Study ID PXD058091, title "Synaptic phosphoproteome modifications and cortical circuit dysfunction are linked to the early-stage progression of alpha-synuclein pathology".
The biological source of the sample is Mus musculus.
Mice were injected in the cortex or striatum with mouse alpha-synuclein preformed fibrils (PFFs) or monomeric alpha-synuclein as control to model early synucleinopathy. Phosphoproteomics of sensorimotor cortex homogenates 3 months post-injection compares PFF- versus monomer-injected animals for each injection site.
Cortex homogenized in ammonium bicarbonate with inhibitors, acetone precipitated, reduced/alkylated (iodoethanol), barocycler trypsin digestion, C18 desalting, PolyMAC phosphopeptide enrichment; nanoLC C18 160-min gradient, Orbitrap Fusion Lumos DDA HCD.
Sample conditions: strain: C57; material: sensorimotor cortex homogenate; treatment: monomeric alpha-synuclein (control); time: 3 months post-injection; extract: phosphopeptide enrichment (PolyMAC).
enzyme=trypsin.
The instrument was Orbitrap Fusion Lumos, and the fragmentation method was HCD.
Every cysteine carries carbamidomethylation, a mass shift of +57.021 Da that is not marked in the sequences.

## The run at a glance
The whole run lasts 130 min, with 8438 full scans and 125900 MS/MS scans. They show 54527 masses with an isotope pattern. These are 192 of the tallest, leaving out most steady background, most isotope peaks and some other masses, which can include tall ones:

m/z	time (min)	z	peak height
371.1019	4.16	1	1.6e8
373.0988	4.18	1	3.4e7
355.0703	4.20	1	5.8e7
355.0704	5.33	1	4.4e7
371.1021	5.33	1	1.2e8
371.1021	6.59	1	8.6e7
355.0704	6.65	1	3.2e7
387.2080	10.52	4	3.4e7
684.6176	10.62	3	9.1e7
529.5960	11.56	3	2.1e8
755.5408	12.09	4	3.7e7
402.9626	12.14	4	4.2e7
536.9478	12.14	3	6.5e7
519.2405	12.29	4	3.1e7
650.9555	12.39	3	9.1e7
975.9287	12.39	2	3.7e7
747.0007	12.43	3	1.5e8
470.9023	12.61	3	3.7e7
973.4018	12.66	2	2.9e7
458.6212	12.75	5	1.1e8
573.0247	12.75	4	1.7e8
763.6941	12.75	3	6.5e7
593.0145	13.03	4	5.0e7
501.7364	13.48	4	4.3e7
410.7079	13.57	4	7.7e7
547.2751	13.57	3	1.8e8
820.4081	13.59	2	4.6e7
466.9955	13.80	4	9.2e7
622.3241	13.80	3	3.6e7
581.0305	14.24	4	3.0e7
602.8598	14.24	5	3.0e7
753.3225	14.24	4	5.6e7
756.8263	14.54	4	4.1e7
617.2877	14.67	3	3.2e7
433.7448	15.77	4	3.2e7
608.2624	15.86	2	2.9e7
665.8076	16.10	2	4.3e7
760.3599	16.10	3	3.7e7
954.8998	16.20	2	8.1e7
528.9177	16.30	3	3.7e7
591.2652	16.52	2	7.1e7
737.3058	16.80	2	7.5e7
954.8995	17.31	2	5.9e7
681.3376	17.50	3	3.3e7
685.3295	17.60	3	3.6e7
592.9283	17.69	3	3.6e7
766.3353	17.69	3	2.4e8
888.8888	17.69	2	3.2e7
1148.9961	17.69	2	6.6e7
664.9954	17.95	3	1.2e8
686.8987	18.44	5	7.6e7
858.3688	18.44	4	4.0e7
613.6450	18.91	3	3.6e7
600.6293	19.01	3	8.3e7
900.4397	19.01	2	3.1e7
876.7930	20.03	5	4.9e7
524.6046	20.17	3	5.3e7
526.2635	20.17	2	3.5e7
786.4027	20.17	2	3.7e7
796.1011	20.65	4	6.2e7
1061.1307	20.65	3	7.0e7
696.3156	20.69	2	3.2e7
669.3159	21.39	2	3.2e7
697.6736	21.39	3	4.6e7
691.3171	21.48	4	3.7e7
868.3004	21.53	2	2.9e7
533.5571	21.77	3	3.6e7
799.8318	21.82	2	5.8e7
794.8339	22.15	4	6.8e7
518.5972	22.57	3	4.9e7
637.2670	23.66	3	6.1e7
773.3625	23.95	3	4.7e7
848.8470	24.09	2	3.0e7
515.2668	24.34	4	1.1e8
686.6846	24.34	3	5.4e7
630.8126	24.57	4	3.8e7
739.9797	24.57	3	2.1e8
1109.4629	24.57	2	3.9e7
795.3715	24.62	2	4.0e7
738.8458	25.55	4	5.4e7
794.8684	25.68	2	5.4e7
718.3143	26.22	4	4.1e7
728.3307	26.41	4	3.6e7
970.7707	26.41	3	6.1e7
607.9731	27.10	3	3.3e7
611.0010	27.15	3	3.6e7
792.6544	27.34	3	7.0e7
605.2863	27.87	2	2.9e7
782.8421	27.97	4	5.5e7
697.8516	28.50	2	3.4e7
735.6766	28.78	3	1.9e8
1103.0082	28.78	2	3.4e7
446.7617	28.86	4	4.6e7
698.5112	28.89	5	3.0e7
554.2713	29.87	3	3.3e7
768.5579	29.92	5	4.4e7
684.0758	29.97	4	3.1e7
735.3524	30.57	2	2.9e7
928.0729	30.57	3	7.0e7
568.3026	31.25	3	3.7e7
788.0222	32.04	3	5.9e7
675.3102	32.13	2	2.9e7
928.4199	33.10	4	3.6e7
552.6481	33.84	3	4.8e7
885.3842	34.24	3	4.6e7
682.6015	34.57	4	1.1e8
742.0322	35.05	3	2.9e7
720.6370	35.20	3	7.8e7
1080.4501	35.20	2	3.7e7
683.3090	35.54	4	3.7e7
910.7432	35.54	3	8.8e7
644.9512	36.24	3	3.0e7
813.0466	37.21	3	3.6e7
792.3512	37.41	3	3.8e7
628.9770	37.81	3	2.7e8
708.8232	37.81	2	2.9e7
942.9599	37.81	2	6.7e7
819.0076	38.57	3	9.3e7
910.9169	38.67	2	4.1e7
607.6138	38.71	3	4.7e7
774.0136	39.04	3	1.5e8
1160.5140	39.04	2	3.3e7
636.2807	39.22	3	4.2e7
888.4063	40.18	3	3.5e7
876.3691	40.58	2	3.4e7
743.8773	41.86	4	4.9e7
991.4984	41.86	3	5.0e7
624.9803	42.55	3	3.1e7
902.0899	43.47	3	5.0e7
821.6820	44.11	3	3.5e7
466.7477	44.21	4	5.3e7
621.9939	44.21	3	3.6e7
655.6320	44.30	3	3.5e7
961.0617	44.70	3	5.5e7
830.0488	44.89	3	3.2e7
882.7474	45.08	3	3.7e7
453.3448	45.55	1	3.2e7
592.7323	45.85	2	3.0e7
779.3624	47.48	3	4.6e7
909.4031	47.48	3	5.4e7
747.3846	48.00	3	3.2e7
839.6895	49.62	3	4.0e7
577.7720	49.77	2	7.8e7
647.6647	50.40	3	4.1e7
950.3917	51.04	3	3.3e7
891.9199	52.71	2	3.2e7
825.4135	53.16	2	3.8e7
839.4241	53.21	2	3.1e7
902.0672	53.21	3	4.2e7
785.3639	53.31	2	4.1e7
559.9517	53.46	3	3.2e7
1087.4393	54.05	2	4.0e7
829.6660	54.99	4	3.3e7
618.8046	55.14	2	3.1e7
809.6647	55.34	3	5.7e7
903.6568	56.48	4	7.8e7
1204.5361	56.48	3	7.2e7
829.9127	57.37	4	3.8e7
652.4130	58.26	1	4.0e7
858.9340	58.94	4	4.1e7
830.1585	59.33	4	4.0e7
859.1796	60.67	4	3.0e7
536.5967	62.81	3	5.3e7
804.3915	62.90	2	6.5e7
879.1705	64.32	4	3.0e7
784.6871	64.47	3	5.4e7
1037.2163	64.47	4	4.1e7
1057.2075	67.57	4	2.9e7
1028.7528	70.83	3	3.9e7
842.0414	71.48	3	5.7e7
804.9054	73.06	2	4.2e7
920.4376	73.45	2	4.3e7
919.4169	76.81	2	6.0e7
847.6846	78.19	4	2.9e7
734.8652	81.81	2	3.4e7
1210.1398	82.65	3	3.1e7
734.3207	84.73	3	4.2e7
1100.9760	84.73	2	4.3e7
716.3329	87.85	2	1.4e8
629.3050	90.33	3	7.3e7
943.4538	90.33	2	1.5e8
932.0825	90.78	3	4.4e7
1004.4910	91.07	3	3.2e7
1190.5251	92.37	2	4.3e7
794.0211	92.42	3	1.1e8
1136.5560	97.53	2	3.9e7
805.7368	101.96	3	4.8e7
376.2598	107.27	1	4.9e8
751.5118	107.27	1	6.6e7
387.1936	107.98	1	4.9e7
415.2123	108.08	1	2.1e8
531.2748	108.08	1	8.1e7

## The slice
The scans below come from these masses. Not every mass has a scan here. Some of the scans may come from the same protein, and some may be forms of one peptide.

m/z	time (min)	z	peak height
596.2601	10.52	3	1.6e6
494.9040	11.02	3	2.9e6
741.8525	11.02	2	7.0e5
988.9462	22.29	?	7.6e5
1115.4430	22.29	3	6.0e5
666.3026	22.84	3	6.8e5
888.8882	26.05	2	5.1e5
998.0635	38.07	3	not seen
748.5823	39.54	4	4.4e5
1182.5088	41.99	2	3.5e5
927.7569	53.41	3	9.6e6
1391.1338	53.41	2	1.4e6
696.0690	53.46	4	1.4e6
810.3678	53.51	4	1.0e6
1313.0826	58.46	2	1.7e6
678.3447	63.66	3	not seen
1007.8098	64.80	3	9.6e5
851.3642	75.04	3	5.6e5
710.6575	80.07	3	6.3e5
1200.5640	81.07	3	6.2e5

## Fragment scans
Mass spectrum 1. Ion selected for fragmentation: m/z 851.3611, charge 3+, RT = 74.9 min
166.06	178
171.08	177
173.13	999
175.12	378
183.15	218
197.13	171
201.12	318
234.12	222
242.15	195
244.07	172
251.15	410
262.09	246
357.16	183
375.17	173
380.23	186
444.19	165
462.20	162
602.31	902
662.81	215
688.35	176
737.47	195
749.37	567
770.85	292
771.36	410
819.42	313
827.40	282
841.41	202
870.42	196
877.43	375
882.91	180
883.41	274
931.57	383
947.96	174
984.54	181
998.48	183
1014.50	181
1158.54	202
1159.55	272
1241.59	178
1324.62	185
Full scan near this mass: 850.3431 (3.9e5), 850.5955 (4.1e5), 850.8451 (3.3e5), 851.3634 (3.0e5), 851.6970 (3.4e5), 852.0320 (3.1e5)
Annotation:
- y1 +R, 175.12
- y5, 602.31
- y6 +F, 749.37
- y7 +Q, 877.43
- y8 +H, 1014.50
- y10 +GS, 1158.54
- b2 +SI, 201.12
- b4 +CT, 462.20
- y11-H3PO4, 1241.59
- b4-H2O, 444.19
- a2, 173.13
- int ICT-H2O, 357.16
- int ICT, 375.17
- y10 13C, 1159.55
Top hit: SICTLQIT[Phospho]DTT[Phospho]GSHQFPAMQR (0.45); else SICTLQITDT[Phospho]T[Phospho]GSHQFPAMQR (0.15); else SICTLQIT[Phospho]DT[Phospho]TGSHQFPAMQR (0.10); else SICT[Phospho]LQITDTT[Phospho]GSHQFPAMQR (0.05)
The site of the modification is ambiguous.

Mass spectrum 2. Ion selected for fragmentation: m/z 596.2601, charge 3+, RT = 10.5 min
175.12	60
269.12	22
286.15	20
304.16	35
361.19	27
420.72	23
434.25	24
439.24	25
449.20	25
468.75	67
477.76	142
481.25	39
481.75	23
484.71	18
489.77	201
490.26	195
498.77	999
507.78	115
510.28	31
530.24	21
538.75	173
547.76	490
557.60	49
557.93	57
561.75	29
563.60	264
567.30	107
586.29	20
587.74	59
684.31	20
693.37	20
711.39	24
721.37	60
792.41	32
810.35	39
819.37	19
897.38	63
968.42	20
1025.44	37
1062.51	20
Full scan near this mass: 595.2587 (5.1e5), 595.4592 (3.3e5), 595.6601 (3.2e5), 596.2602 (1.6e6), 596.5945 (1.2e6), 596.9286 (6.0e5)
Annotation:
- y1 +R, 175.12
- y2 +E, 304.16
- y6, 684.31
- b5, 439.24
- b6 +A, 510.28
- b7 +G, 567.30
- b9 +PG, 721.37
- b9²⁺, 361.19
- b10 +A, 792.41
- y2-H2O, 286.15
- y8-H3PO4, 810.35
- y9-H3PO4, 897.38
- y9-H3PO4²⁺, 449.20
- y10-H3PO4, 968.42
- y10-H3PO4²⁺, 484.71
- y11-H3PO4, 1025.44
- y12-H3PO4²⁺, 561.75
- b14-H3PO4, 1062.51
- prec-H3PO4³⁺, 563.60
Top hit: RGPGAAGPGASGS[Phospho]GHGEER (0.60); else RGPGAAGPGAS[Phospho]GSGHGEER (0.40)
The site of the modification is ambiguous.

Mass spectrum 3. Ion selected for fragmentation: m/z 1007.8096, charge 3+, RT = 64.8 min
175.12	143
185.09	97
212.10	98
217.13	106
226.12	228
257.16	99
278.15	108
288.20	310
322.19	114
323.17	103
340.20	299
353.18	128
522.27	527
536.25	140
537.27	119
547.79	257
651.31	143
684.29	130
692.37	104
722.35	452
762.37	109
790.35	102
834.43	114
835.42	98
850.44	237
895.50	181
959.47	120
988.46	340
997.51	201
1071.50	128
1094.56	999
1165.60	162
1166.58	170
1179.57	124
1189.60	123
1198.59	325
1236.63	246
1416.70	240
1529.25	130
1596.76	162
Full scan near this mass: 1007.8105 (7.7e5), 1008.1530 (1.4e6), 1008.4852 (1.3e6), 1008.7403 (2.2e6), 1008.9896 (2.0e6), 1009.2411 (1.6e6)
Annotation:
- y1 +R, 175.12
- y2 +L, 288.20
- y6, 790.35
- y8 +PT, 988.46
- y11²⁺ +PTT[Phospho], 684.29
- y9-H3PO4, 1071.50
- y9-H3PO4²⁺, 536.25
- b10-NH3, 997.51
Top hit: LLTPNPGYGTQVGTSPAPTT[Phospho]PTEEEDLR (0.60)

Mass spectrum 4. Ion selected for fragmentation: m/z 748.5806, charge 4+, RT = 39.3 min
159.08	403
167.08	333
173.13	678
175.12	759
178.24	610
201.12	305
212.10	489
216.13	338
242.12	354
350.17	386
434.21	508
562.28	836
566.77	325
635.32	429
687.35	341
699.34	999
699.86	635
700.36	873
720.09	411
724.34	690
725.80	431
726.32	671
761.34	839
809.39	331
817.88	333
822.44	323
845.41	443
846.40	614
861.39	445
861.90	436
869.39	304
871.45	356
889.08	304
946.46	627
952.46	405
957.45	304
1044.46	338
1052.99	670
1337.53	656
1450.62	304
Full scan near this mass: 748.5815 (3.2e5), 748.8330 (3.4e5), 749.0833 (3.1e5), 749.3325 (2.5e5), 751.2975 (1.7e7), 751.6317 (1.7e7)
Annotation:
- y1 +R, 175.12
- y3 +CV, 434.21
- y4 +Q, 562.28
- y5 +H, 699.34
- y5²⁺, 350.17
- y6 +F, 846.40
- y10, 1337.53
- y11 +I, 1450.62
- y11²⁺, 725.80
- y12²⁺ +A, 761.34
- y13²⁺ +I, 817.88
- y14²⁺ +S, 861.39
- b2 +GT, 159.08
- y18-NH3²⁺, 1052.99
- b3-H2O, 212.10
- int SI-CO, 173.13
- int SI, 201.12
- int KS, 216.13
Top hit: GTADETS[Phospho]KSGKQSIAIDDCTFHQCVR (0.35); else GTADETSKS[Phospho]GKQSIAIDDCTFHQCVR (0.30); else GTADET[Phospho]SKSGKQSIAIDDCTFHQCVR (0.20)
The site of the modification is ambiguous.

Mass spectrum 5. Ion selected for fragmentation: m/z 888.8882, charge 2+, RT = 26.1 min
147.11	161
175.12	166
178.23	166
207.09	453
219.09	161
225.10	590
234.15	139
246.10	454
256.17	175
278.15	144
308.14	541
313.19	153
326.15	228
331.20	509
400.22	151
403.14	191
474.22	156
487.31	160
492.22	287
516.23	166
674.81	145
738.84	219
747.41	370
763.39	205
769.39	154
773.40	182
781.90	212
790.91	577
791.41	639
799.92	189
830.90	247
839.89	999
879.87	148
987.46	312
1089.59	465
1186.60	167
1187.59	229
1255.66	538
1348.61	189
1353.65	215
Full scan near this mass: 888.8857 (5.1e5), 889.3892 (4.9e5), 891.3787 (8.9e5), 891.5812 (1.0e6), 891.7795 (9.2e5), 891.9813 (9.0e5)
Annotation:
- y1 +K, 147.11
- y2 +S, 234.15
- y3 +P, 331.20
- y10, 1187.59
- b2 +HS, 225.10
- b3 +T, 326.15
- y3-H2O, 313.19
- y4-H3PO4, 400.22
- y7-H3PO4, 763.39
- y10-H3PO4, 1089.59
- y12-H3PO4, 1353.65
- b2-H2O, 207.09
- b3-H2O, 308.14
- b5-H3PO4, 492.22
- b12-H3PO4, 1348.61
- b12-H3PO4²⁺, 674.81
- prec-H3PO4²⁺, 839.89
- prec-H2O²⁺, 879.87
Top hit: HSTPS[Phospho]PTKYSLS[Phospho]PSK (0.95)

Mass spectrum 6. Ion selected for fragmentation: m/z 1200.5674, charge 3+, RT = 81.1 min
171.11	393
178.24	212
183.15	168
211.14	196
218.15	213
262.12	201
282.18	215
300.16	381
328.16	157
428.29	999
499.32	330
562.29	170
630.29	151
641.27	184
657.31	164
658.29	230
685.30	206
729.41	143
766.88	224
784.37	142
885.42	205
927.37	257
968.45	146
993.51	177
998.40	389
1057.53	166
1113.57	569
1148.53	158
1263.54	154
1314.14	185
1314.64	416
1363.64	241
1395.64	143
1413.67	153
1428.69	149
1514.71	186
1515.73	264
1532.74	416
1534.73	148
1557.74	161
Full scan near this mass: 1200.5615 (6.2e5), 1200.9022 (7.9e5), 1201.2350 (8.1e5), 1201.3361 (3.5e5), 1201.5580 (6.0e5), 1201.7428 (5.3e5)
Annotation:
- y2 +AK, 218.15
- y4 +PL, 428.29
- y5 +A, 499.32
- y7 +TE, 729.41
- y11, 1113.57
- b2 +VA, 171.11
- b3 +E, 300.16
- y12-NH3, 1263.54
- y25-H3PO4²⁺, 1314.14
- b6-NH3, 658.29
- int PL-CO, 183.15
- int PL, 211.14
- int FN, 262.12
- int APL, 282.18
- int NNV, 328.16
- int PLSEEE, 685.30
- y25-H3PO4²⁺ 13C, 1314.64
Top hit: VAEFNNVTPLSEEEVTSVKDMS[Phospho]PSAETEAPLAK (0.85)

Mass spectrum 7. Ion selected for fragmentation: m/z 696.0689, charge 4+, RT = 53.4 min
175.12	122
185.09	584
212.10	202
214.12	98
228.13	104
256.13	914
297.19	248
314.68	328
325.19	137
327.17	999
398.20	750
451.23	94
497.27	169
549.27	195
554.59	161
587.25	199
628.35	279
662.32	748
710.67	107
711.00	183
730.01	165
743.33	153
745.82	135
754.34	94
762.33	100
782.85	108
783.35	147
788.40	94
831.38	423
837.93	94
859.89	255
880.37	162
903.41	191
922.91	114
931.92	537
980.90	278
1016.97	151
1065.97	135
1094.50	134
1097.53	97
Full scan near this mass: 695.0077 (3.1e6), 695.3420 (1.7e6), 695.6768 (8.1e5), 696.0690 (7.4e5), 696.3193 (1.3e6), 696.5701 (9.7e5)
Annotation:
- y1 +R, 175.12
- y5, 628.35
- y5²⁺, 314.68
- y10, 1097.53
- y10²⁺, 549.27
- y12²⁺ +PE, 662.32
- y13²⁺ +S[Phospho], 745.82
- y16²⁺ +PGD, 880.37
- y16³⁺, 587.25
- y19²⁺ +GSG, 980.90
- y22³⁺ +PGL, 743.33
- y23³⁺ +G, 762.33
- b2 +[Acetyl]-AA, 185.09
- b3 +A, 256.13
- b4 +A, 327.17
- b5 +A, 398.20
- b6 +V, 497.27
- y14-H3PO4²⁺, 754.34
- y15-H3PO4²⁺, 782.85
- y16-H3PO4²⁺, 831.38
- y17-H3PO4²⁺, 859.89
- y18-H3PO4²⁺, 903.41
- y19-H3PO4²⁺, 931.92
- y21-H3PO4²⁺, 1016.97
- a3, 228.13
- int GPG, 212.10
- int AAA, 214.12
- int AVGP, 325.19
- y15-H3PO4²⁺ 13C, 783.35
Top hit: [Acetyl]-AAAAAVGPGLGSGPGDS[Phospho]PEGPEADAPERR (0.99)

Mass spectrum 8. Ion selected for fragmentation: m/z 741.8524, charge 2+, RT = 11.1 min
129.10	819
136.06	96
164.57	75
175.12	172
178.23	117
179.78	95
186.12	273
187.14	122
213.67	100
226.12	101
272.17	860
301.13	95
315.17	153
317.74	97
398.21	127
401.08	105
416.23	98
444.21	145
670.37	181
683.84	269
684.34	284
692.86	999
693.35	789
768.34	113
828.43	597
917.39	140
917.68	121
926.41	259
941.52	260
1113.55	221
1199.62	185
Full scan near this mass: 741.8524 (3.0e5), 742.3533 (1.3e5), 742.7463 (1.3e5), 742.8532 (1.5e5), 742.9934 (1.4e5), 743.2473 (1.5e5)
Annotation:
- y1 +R, 175.12
- y2 +P, 272.17
- y7, 768.34
- y9 +SA, 926.41
- b2 +GK, 186.12
- b3 +E, 315.17
- b4 +E, 444.21
- y4-H3PO4, 398.21
- y7-H3PO4, 670.37
- y9-H3PO4, 828.43
- y10-H3PO4, 941.52
- b12-H3PO4, 1113.55
- prec-H3PO4²⁺, 692.86
Top hit: GKEELSASGKGS[Phospho]PR (0.95)

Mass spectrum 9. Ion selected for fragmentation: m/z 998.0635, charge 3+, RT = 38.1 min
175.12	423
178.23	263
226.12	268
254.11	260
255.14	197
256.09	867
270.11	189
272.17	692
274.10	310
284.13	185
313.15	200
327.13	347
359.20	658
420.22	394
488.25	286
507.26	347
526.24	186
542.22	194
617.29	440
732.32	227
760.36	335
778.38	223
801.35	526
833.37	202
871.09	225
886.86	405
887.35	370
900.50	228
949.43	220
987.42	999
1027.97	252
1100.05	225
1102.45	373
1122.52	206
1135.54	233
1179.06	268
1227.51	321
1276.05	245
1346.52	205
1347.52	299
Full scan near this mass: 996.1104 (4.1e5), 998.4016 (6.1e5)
Annotation:
- y1 +R, 175.12
- y2 +P, 272.17
- y3 +S, 359.20
- y4 +E, 488.25
- y5 +E, 617.29
- y6 +D, 732.32
- b3 +DGT, 274.10
- b12, 1122.52
- y2-NH3, 255.14
- y7-H3PO4, 801.35
- y8-H3PO4, 987.42
- y9-H3PO4, 1102.45
- y11-H3PO4, 1346.52
- y16-H3PO4²⁺, 886.86
- b3-H2O, 256.09
- b4-H2O, 327.13
- b9-H2O, 833.37
- int PQ, 226.12
- int PQS, 313.15
- int PPPQ, 420.22
- int PPPQS, 507.26
- int PGSGQD, 542.22
- y11-H3PO4 13C, 1347.52
Top hit: DGTAPPPQSPSSPGSGQDEDWS[Phospho]DEESPR (0.90)

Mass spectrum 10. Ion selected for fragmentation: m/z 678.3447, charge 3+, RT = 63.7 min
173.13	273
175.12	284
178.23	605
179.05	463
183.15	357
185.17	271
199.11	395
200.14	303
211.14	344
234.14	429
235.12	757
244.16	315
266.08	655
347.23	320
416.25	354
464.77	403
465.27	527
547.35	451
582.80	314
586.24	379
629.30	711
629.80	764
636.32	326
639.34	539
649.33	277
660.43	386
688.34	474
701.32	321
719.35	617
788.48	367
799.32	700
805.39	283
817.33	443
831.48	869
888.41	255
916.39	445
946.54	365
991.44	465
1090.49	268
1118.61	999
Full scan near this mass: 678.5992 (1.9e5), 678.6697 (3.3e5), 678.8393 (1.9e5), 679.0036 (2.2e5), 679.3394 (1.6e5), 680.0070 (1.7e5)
Annotation:
- y2 +SK, 234.14
- y3 +L, 347.23
- y5 +SI, 547.35
- y6 +L, 660.43
- y7 +Q, 788.48
- y9 +GT, 946.54
- b2 +HP, 235.12
- b5 +S[Phospho]LA, 586.24
- b8 +SSG, 817.33
- b9 +V, 916.39
- y9-H2O²⁺, 464.77
- y9-NH3²⁺, 465.27
- b8-H3PO4, 719.35
- b8-H2O, 799.32
Top hit: HPS[Phospho]LASSGVNGGTQLSILSK (0.90); else HPSLAS[Phospho]SGVNGGTQLSILSK (0.10)
The site of the modification is ambiguous.

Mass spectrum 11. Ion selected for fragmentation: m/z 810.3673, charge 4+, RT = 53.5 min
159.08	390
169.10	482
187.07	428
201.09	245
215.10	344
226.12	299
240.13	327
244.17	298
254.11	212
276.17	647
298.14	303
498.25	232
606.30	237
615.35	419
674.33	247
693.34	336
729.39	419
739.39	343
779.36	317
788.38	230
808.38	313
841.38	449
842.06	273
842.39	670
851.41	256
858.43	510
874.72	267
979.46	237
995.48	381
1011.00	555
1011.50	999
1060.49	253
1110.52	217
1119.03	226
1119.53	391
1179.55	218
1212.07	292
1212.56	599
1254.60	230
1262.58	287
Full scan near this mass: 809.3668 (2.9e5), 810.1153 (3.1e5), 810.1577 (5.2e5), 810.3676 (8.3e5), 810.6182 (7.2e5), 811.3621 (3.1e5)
Annotation:
- y2 +TR, 276.17
- y5 +PLE, 615.35
- y6 +N, 729.39
- y7 +E, 858.43
- y8 +H, 995.48
- y8²⁺, 498.25
- y22³⁺, 874.72
- b2 +VD, 215.10
- y17-H3PO4²⁺, 1011.00
- y19-H3PO4²⁺, 1119.03
- y21-H3PO4²⁺, 1212.07
- y22-H3PO4²⁺, 1262.58
- y17-H3PO4²⁺ 13C, 1011.50
- y19-H3PO4²⁺ 13C, 1119.53
- y21-H3PO4²⁺ 13C, 1212.56
Top hit: VDNSSLTGESEPQTRS[Phospho]PEFTHENPLETR isolated at M+1 (0.75); else VDNSSLTGESEPQT[Phospho]RSPEFTHENPLETR isolated at M+1 (0.10)
The site of the modification is ambiguous.

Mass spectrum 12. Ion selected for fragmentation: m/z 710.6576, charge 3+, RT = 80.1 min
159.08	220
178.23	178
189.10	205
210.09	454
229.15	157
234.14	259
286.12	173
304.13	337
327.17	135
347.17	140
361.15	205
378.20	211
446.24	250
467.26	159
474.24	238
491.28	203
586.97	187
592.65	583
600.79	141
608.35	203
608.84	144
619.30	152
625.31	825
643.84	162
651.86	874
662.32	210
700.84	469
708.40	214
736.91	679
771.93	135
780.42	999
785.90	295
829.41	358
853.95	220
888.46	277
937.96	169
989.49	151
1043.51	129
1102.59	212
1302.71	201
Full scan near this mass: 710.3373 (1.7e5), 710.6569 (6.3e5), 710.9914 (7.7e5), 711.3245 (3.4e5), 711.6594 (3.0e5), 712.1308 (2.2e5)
Annotation:
- y2 +SK, 234.14
- y4 +GS, 378.20
- y5 +I, 491.28
- y11²⁺, 600.79
- y13²⁺ +SI, 700.84
- y15²⁺ +GI, 785.90
- y16²⁺ +S, 829.41
- b2 +AS, 159.08
- y9-H3PO4, 888.46
- y10-H3PO4, 989.49
- y11-H3PO4, 1102.59
- y12-H3PO4²⁺, 608.35
- y13-H3PO4, 1302.71
- y13-H3PO4²⁺, 651.86
- y14-H3PO4²⁺, 708.40
- y15-H3PO4²⁺, 736.91
- y16-H3PO4²⁺, 780.42
- y17-H3PO4²⁺, 853.95
Top hit: ASS[Phospho]FSGISILTRGDS[Phospho]IGSSK (0.55); else AS[Phospho]SFSGISILTRGDS[Phospho]IGSSK (0.20); else ASS[Phospho]FSGISILT[Phospho]RGDSIGSSK (0.15); else AS[Phospho]SFSGISILT[Phospho]RGDSIGSSK (0.05)
The site of the modification is ambiguous.

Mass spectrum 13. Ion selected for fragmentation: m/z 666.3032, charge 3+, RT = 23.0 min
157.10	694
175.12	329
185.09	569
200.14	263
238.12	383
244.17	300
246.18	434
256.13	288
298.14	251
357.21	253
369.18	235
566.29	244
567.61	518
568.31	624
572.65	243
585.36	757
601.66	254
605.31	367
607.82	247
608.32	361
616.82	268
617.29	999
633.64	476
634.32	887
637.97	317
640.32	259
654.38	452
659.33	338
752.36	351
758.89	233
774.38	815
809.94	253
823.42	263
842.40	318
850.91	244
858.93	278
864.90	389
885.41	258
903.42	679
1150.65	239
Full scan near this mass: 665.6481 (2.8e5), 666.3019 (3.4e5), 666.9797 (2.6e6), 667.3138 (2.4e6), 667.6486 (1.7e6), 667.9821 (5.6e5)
Annotation:
- y1 +R, 175.12
- y7, 774.38
- y8 +E, 903.42
- y13²⁺, 752.36
- y8-H2O, 885.41
- y15-H3PO4²⁺, 850.91
- prec-H3PO4³⁺, 633.64
Top hit: TPS[Phospho]KEDVEKEGEENGLR (0.65); else T[Phospho]PSKEDVEKEGEENGLR (0.25)
The site of the modification is ambiguous.

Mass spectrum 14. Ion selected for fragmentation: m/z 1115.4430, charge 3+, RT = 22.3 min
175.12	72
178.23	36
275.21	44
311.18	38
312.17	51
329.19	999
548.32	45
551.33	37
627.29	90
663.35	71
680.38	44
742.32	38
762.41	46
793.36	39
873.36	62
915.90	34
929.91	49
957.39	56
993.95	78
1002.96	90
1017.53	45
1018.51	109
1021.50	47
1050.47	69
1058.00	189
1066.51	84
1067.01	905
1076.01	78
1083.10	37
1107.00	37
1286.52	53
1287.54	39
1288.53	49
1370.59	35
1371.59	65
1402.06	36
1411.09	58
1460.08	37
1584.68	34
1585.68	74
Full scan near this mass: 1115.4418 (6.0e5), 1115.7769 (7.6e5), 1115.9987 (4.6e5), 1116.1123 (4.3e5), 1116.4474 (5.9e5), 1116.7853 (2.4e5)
Annotation:
- y1 +R, 175.12
- y3 +PG, 329.19
- b15²⁺, 873.36
- y3-H2O, 311.18
- y3-NH3, 312.17
- y7-H3PO4, 627.29
- b6-H2O, 742.32
- b17-H2O²⁺, 957.39
- b26-H3PO4²⁺, 1402.06
Top hit: LS[Phospho]LQHTQQNADGQEDGESERNSDGS[Phospho]GDPGR (0.20); else LSLQHTQQNADGQEDGESERNS[Phospho]DGS[Phospho]GDPGR (0.15); else LSLQHTQQNADGQEDGES[Phospho]ERNSDGS[Phospho]GDPGR (0.10); else LSLQHT[Phospho]QQNADGQEDGESERNSDGS[Phospho]GDPGR (0.10)
The site of the modification is ambiguous.

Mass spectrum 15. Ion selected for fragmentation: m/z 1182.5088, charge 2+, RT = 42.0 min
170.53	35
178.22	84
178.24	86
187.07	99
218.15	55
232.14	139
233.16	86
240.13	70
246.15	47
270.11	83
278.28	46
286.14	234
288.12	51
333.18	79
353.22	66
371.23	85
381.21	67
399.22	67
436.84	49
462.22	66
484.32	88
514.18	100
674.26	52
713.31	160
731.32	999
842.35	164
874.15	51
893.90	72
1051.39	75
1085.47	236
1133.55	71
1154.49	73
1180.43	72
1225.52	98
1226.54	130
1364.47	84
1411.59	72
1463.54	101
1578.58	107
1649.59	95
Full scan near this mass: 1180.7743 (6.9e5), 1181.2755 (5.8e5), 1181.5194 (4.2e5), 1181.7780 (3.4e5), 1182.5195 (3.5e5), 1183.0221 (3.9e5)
Annotation:
- y2 +AK, 218.15
- y3 +D, 333.18
- y4 +E, 462.22
- y7 +PGD, 731.32
- y10 +PEQ, 1085.47
- b2 +EG, 187.07
- b3 +V, 286.14
- b4 +I, 399.22
- y7-H2O, 713.31
- y8-NH3, 842.35
- y11-H3PO4, 1154.49
- y12-H3PO4, 1225.52
- b4-H2O, 381.21
- a4, 371.23
- int PGD, 270.11
- int PGDED, 514.18
Top hit: EGVILTNENAAS[Phospho]PEQPGDEDAK (0.90)

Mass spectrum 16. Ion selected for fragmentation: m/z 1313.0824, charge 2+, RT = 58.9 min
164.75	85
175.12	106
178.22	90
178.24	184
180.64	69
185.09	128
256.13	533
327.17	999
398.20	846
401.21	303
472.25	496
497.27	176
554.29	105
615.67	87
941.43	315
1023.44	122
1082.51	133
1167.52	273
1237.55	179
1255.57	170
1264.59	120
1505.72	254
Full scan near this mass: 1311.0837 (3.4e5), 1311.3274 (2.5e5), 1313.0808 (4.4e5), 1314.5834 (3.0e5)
Against scan 7, this peptide measures about 156.10 Da lighter. The peaks in common include scan 7's b2, b3, b4, b5, b6 and y1. Moved by the same mass: scan 7's y5 to 472.25 (y4 here), y10 to 941.43 (y9 here).
Annotation:
- y1 +R, 175.12
- y3 +PE, 401.21
- y4 +A, 472.25
- y9, 941.43
- b2 +[Acetyl]-AA, 185.09
- b3 +A, 256.13
- b4 +A, 327.17
- b5 +A, 398.20
- b6 +V, 497.27
Top hit: [Acetyl]-AAAAAVGPGLGSGPGDS[Phospho]PEGPEADAPER (0.80); else [Acetyl]-AAAAAVGPGLGS[Phospho]GPGDSPEGPEADAPER (0.10)
The site of the modification is ambiguous.

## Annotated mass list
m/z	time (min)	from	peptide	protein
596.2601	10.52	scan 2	RGPGAAGPGASGS[Phospho]GHGEER (site uncertain)	Adra2a
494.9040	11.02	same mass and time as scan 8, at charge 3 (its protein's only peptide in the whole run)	GKEELSASGKGS[Phospho]PR	Aifm3 (rests on one peptide)
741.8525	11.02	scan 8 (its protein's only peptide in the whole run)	GKEELSASGKGS[Phospho]PR	Aifm3 (rests on one peptide)
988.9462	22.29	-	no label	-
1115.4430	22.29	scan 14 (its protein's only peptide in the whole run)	LS[Phospho]LQHTQQNADGQEDGESERNSDGS[Phospho]GDPGR (only a guess)	Nos1ap, if the peptide is right (rests on one peptide)
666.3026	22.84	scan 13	TPS[Phospho]KEDVEKEGEENGLR (site uncertain)	R3hdm2
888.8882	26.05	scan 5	HSTPS[Phospho]PTKYSLS[Phospho]PSK	Ranbp2
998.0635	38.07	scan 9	DGTAPPPQSPSSPGSGQDEDWS[Phospho]DEESPR	Pacsin3
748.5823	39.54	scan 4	GTADETS[Phospho]KSGKQSIAIDDCTFHQCVR (site uncertain)	Ap2m1
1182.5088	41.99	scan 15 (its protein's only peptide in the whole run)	EGVILTNENAAS[Phospho]PEQPGDEDAK	Nsun2 (rests on one peptide)
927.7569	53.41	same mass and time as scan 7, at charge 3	[Acetyl]-AAAAAVGPGLGSGPGDS[Phospho]PEGPEADAPERR	Vps51
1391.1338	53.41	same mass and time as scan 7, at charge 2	[Acetyl]-AAAAAVGPGLGSGPGDS[Phospho]PEGPEADAPERR	Vps51
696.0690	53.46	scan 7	[Acetyl]-AAAAAVGPGLGSGPGDS[Phospho]PEGPEADAPERR	Vps51
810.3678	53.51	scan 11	VDNSSLTGESEPQTRS[Phospho]PEFTHENPLETR isolated at M+1 (site uncertain)	Atp1a2
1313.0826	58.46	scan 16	[Acetyl]-AAAAAVGPGLGSGPGDS[Phospho]PEGPEADAPER (site uncertain)	Vps51
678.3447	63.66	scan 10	HPS[Phospho]LASSGVNGGTQLSILSK (site uncertain)	Adcyap1r1
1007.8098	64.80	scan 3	LLTPNPGYGTQVGTSPAPTT[Phospho]PTEEEDLR (uncertain)	Mcoln1, if the peptide is right
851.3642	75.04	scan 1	SICTLQIT[Phospho]DTT[Phospho]GSHQFPAMQR (only a guess)	Diras2, if the peptide is right
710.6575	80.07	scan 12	ASS[Phospho]FSGISILTRGDS[Phospho]IGSSK (site uncertain)	R3hdm2
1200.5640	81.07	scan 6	VAEFNNVTPLSEEEVTSVKDMS[Phospho]PSAETEAPLAK	Map4

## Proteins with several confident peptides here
- Scans 7 and 16: 2 peptides of Vacuolar protein sorting-associated protein 51 homolog (Vps51, Q3UVL4). These scans cover residues 2-30 of its 782 residues.
- Scans 12 and 13: 2 peptides of R3H domain-containing protein 2 (R3hdm2, Q80TM6). These scans cover residues 35-51 and 379-398 of its 1044 residues.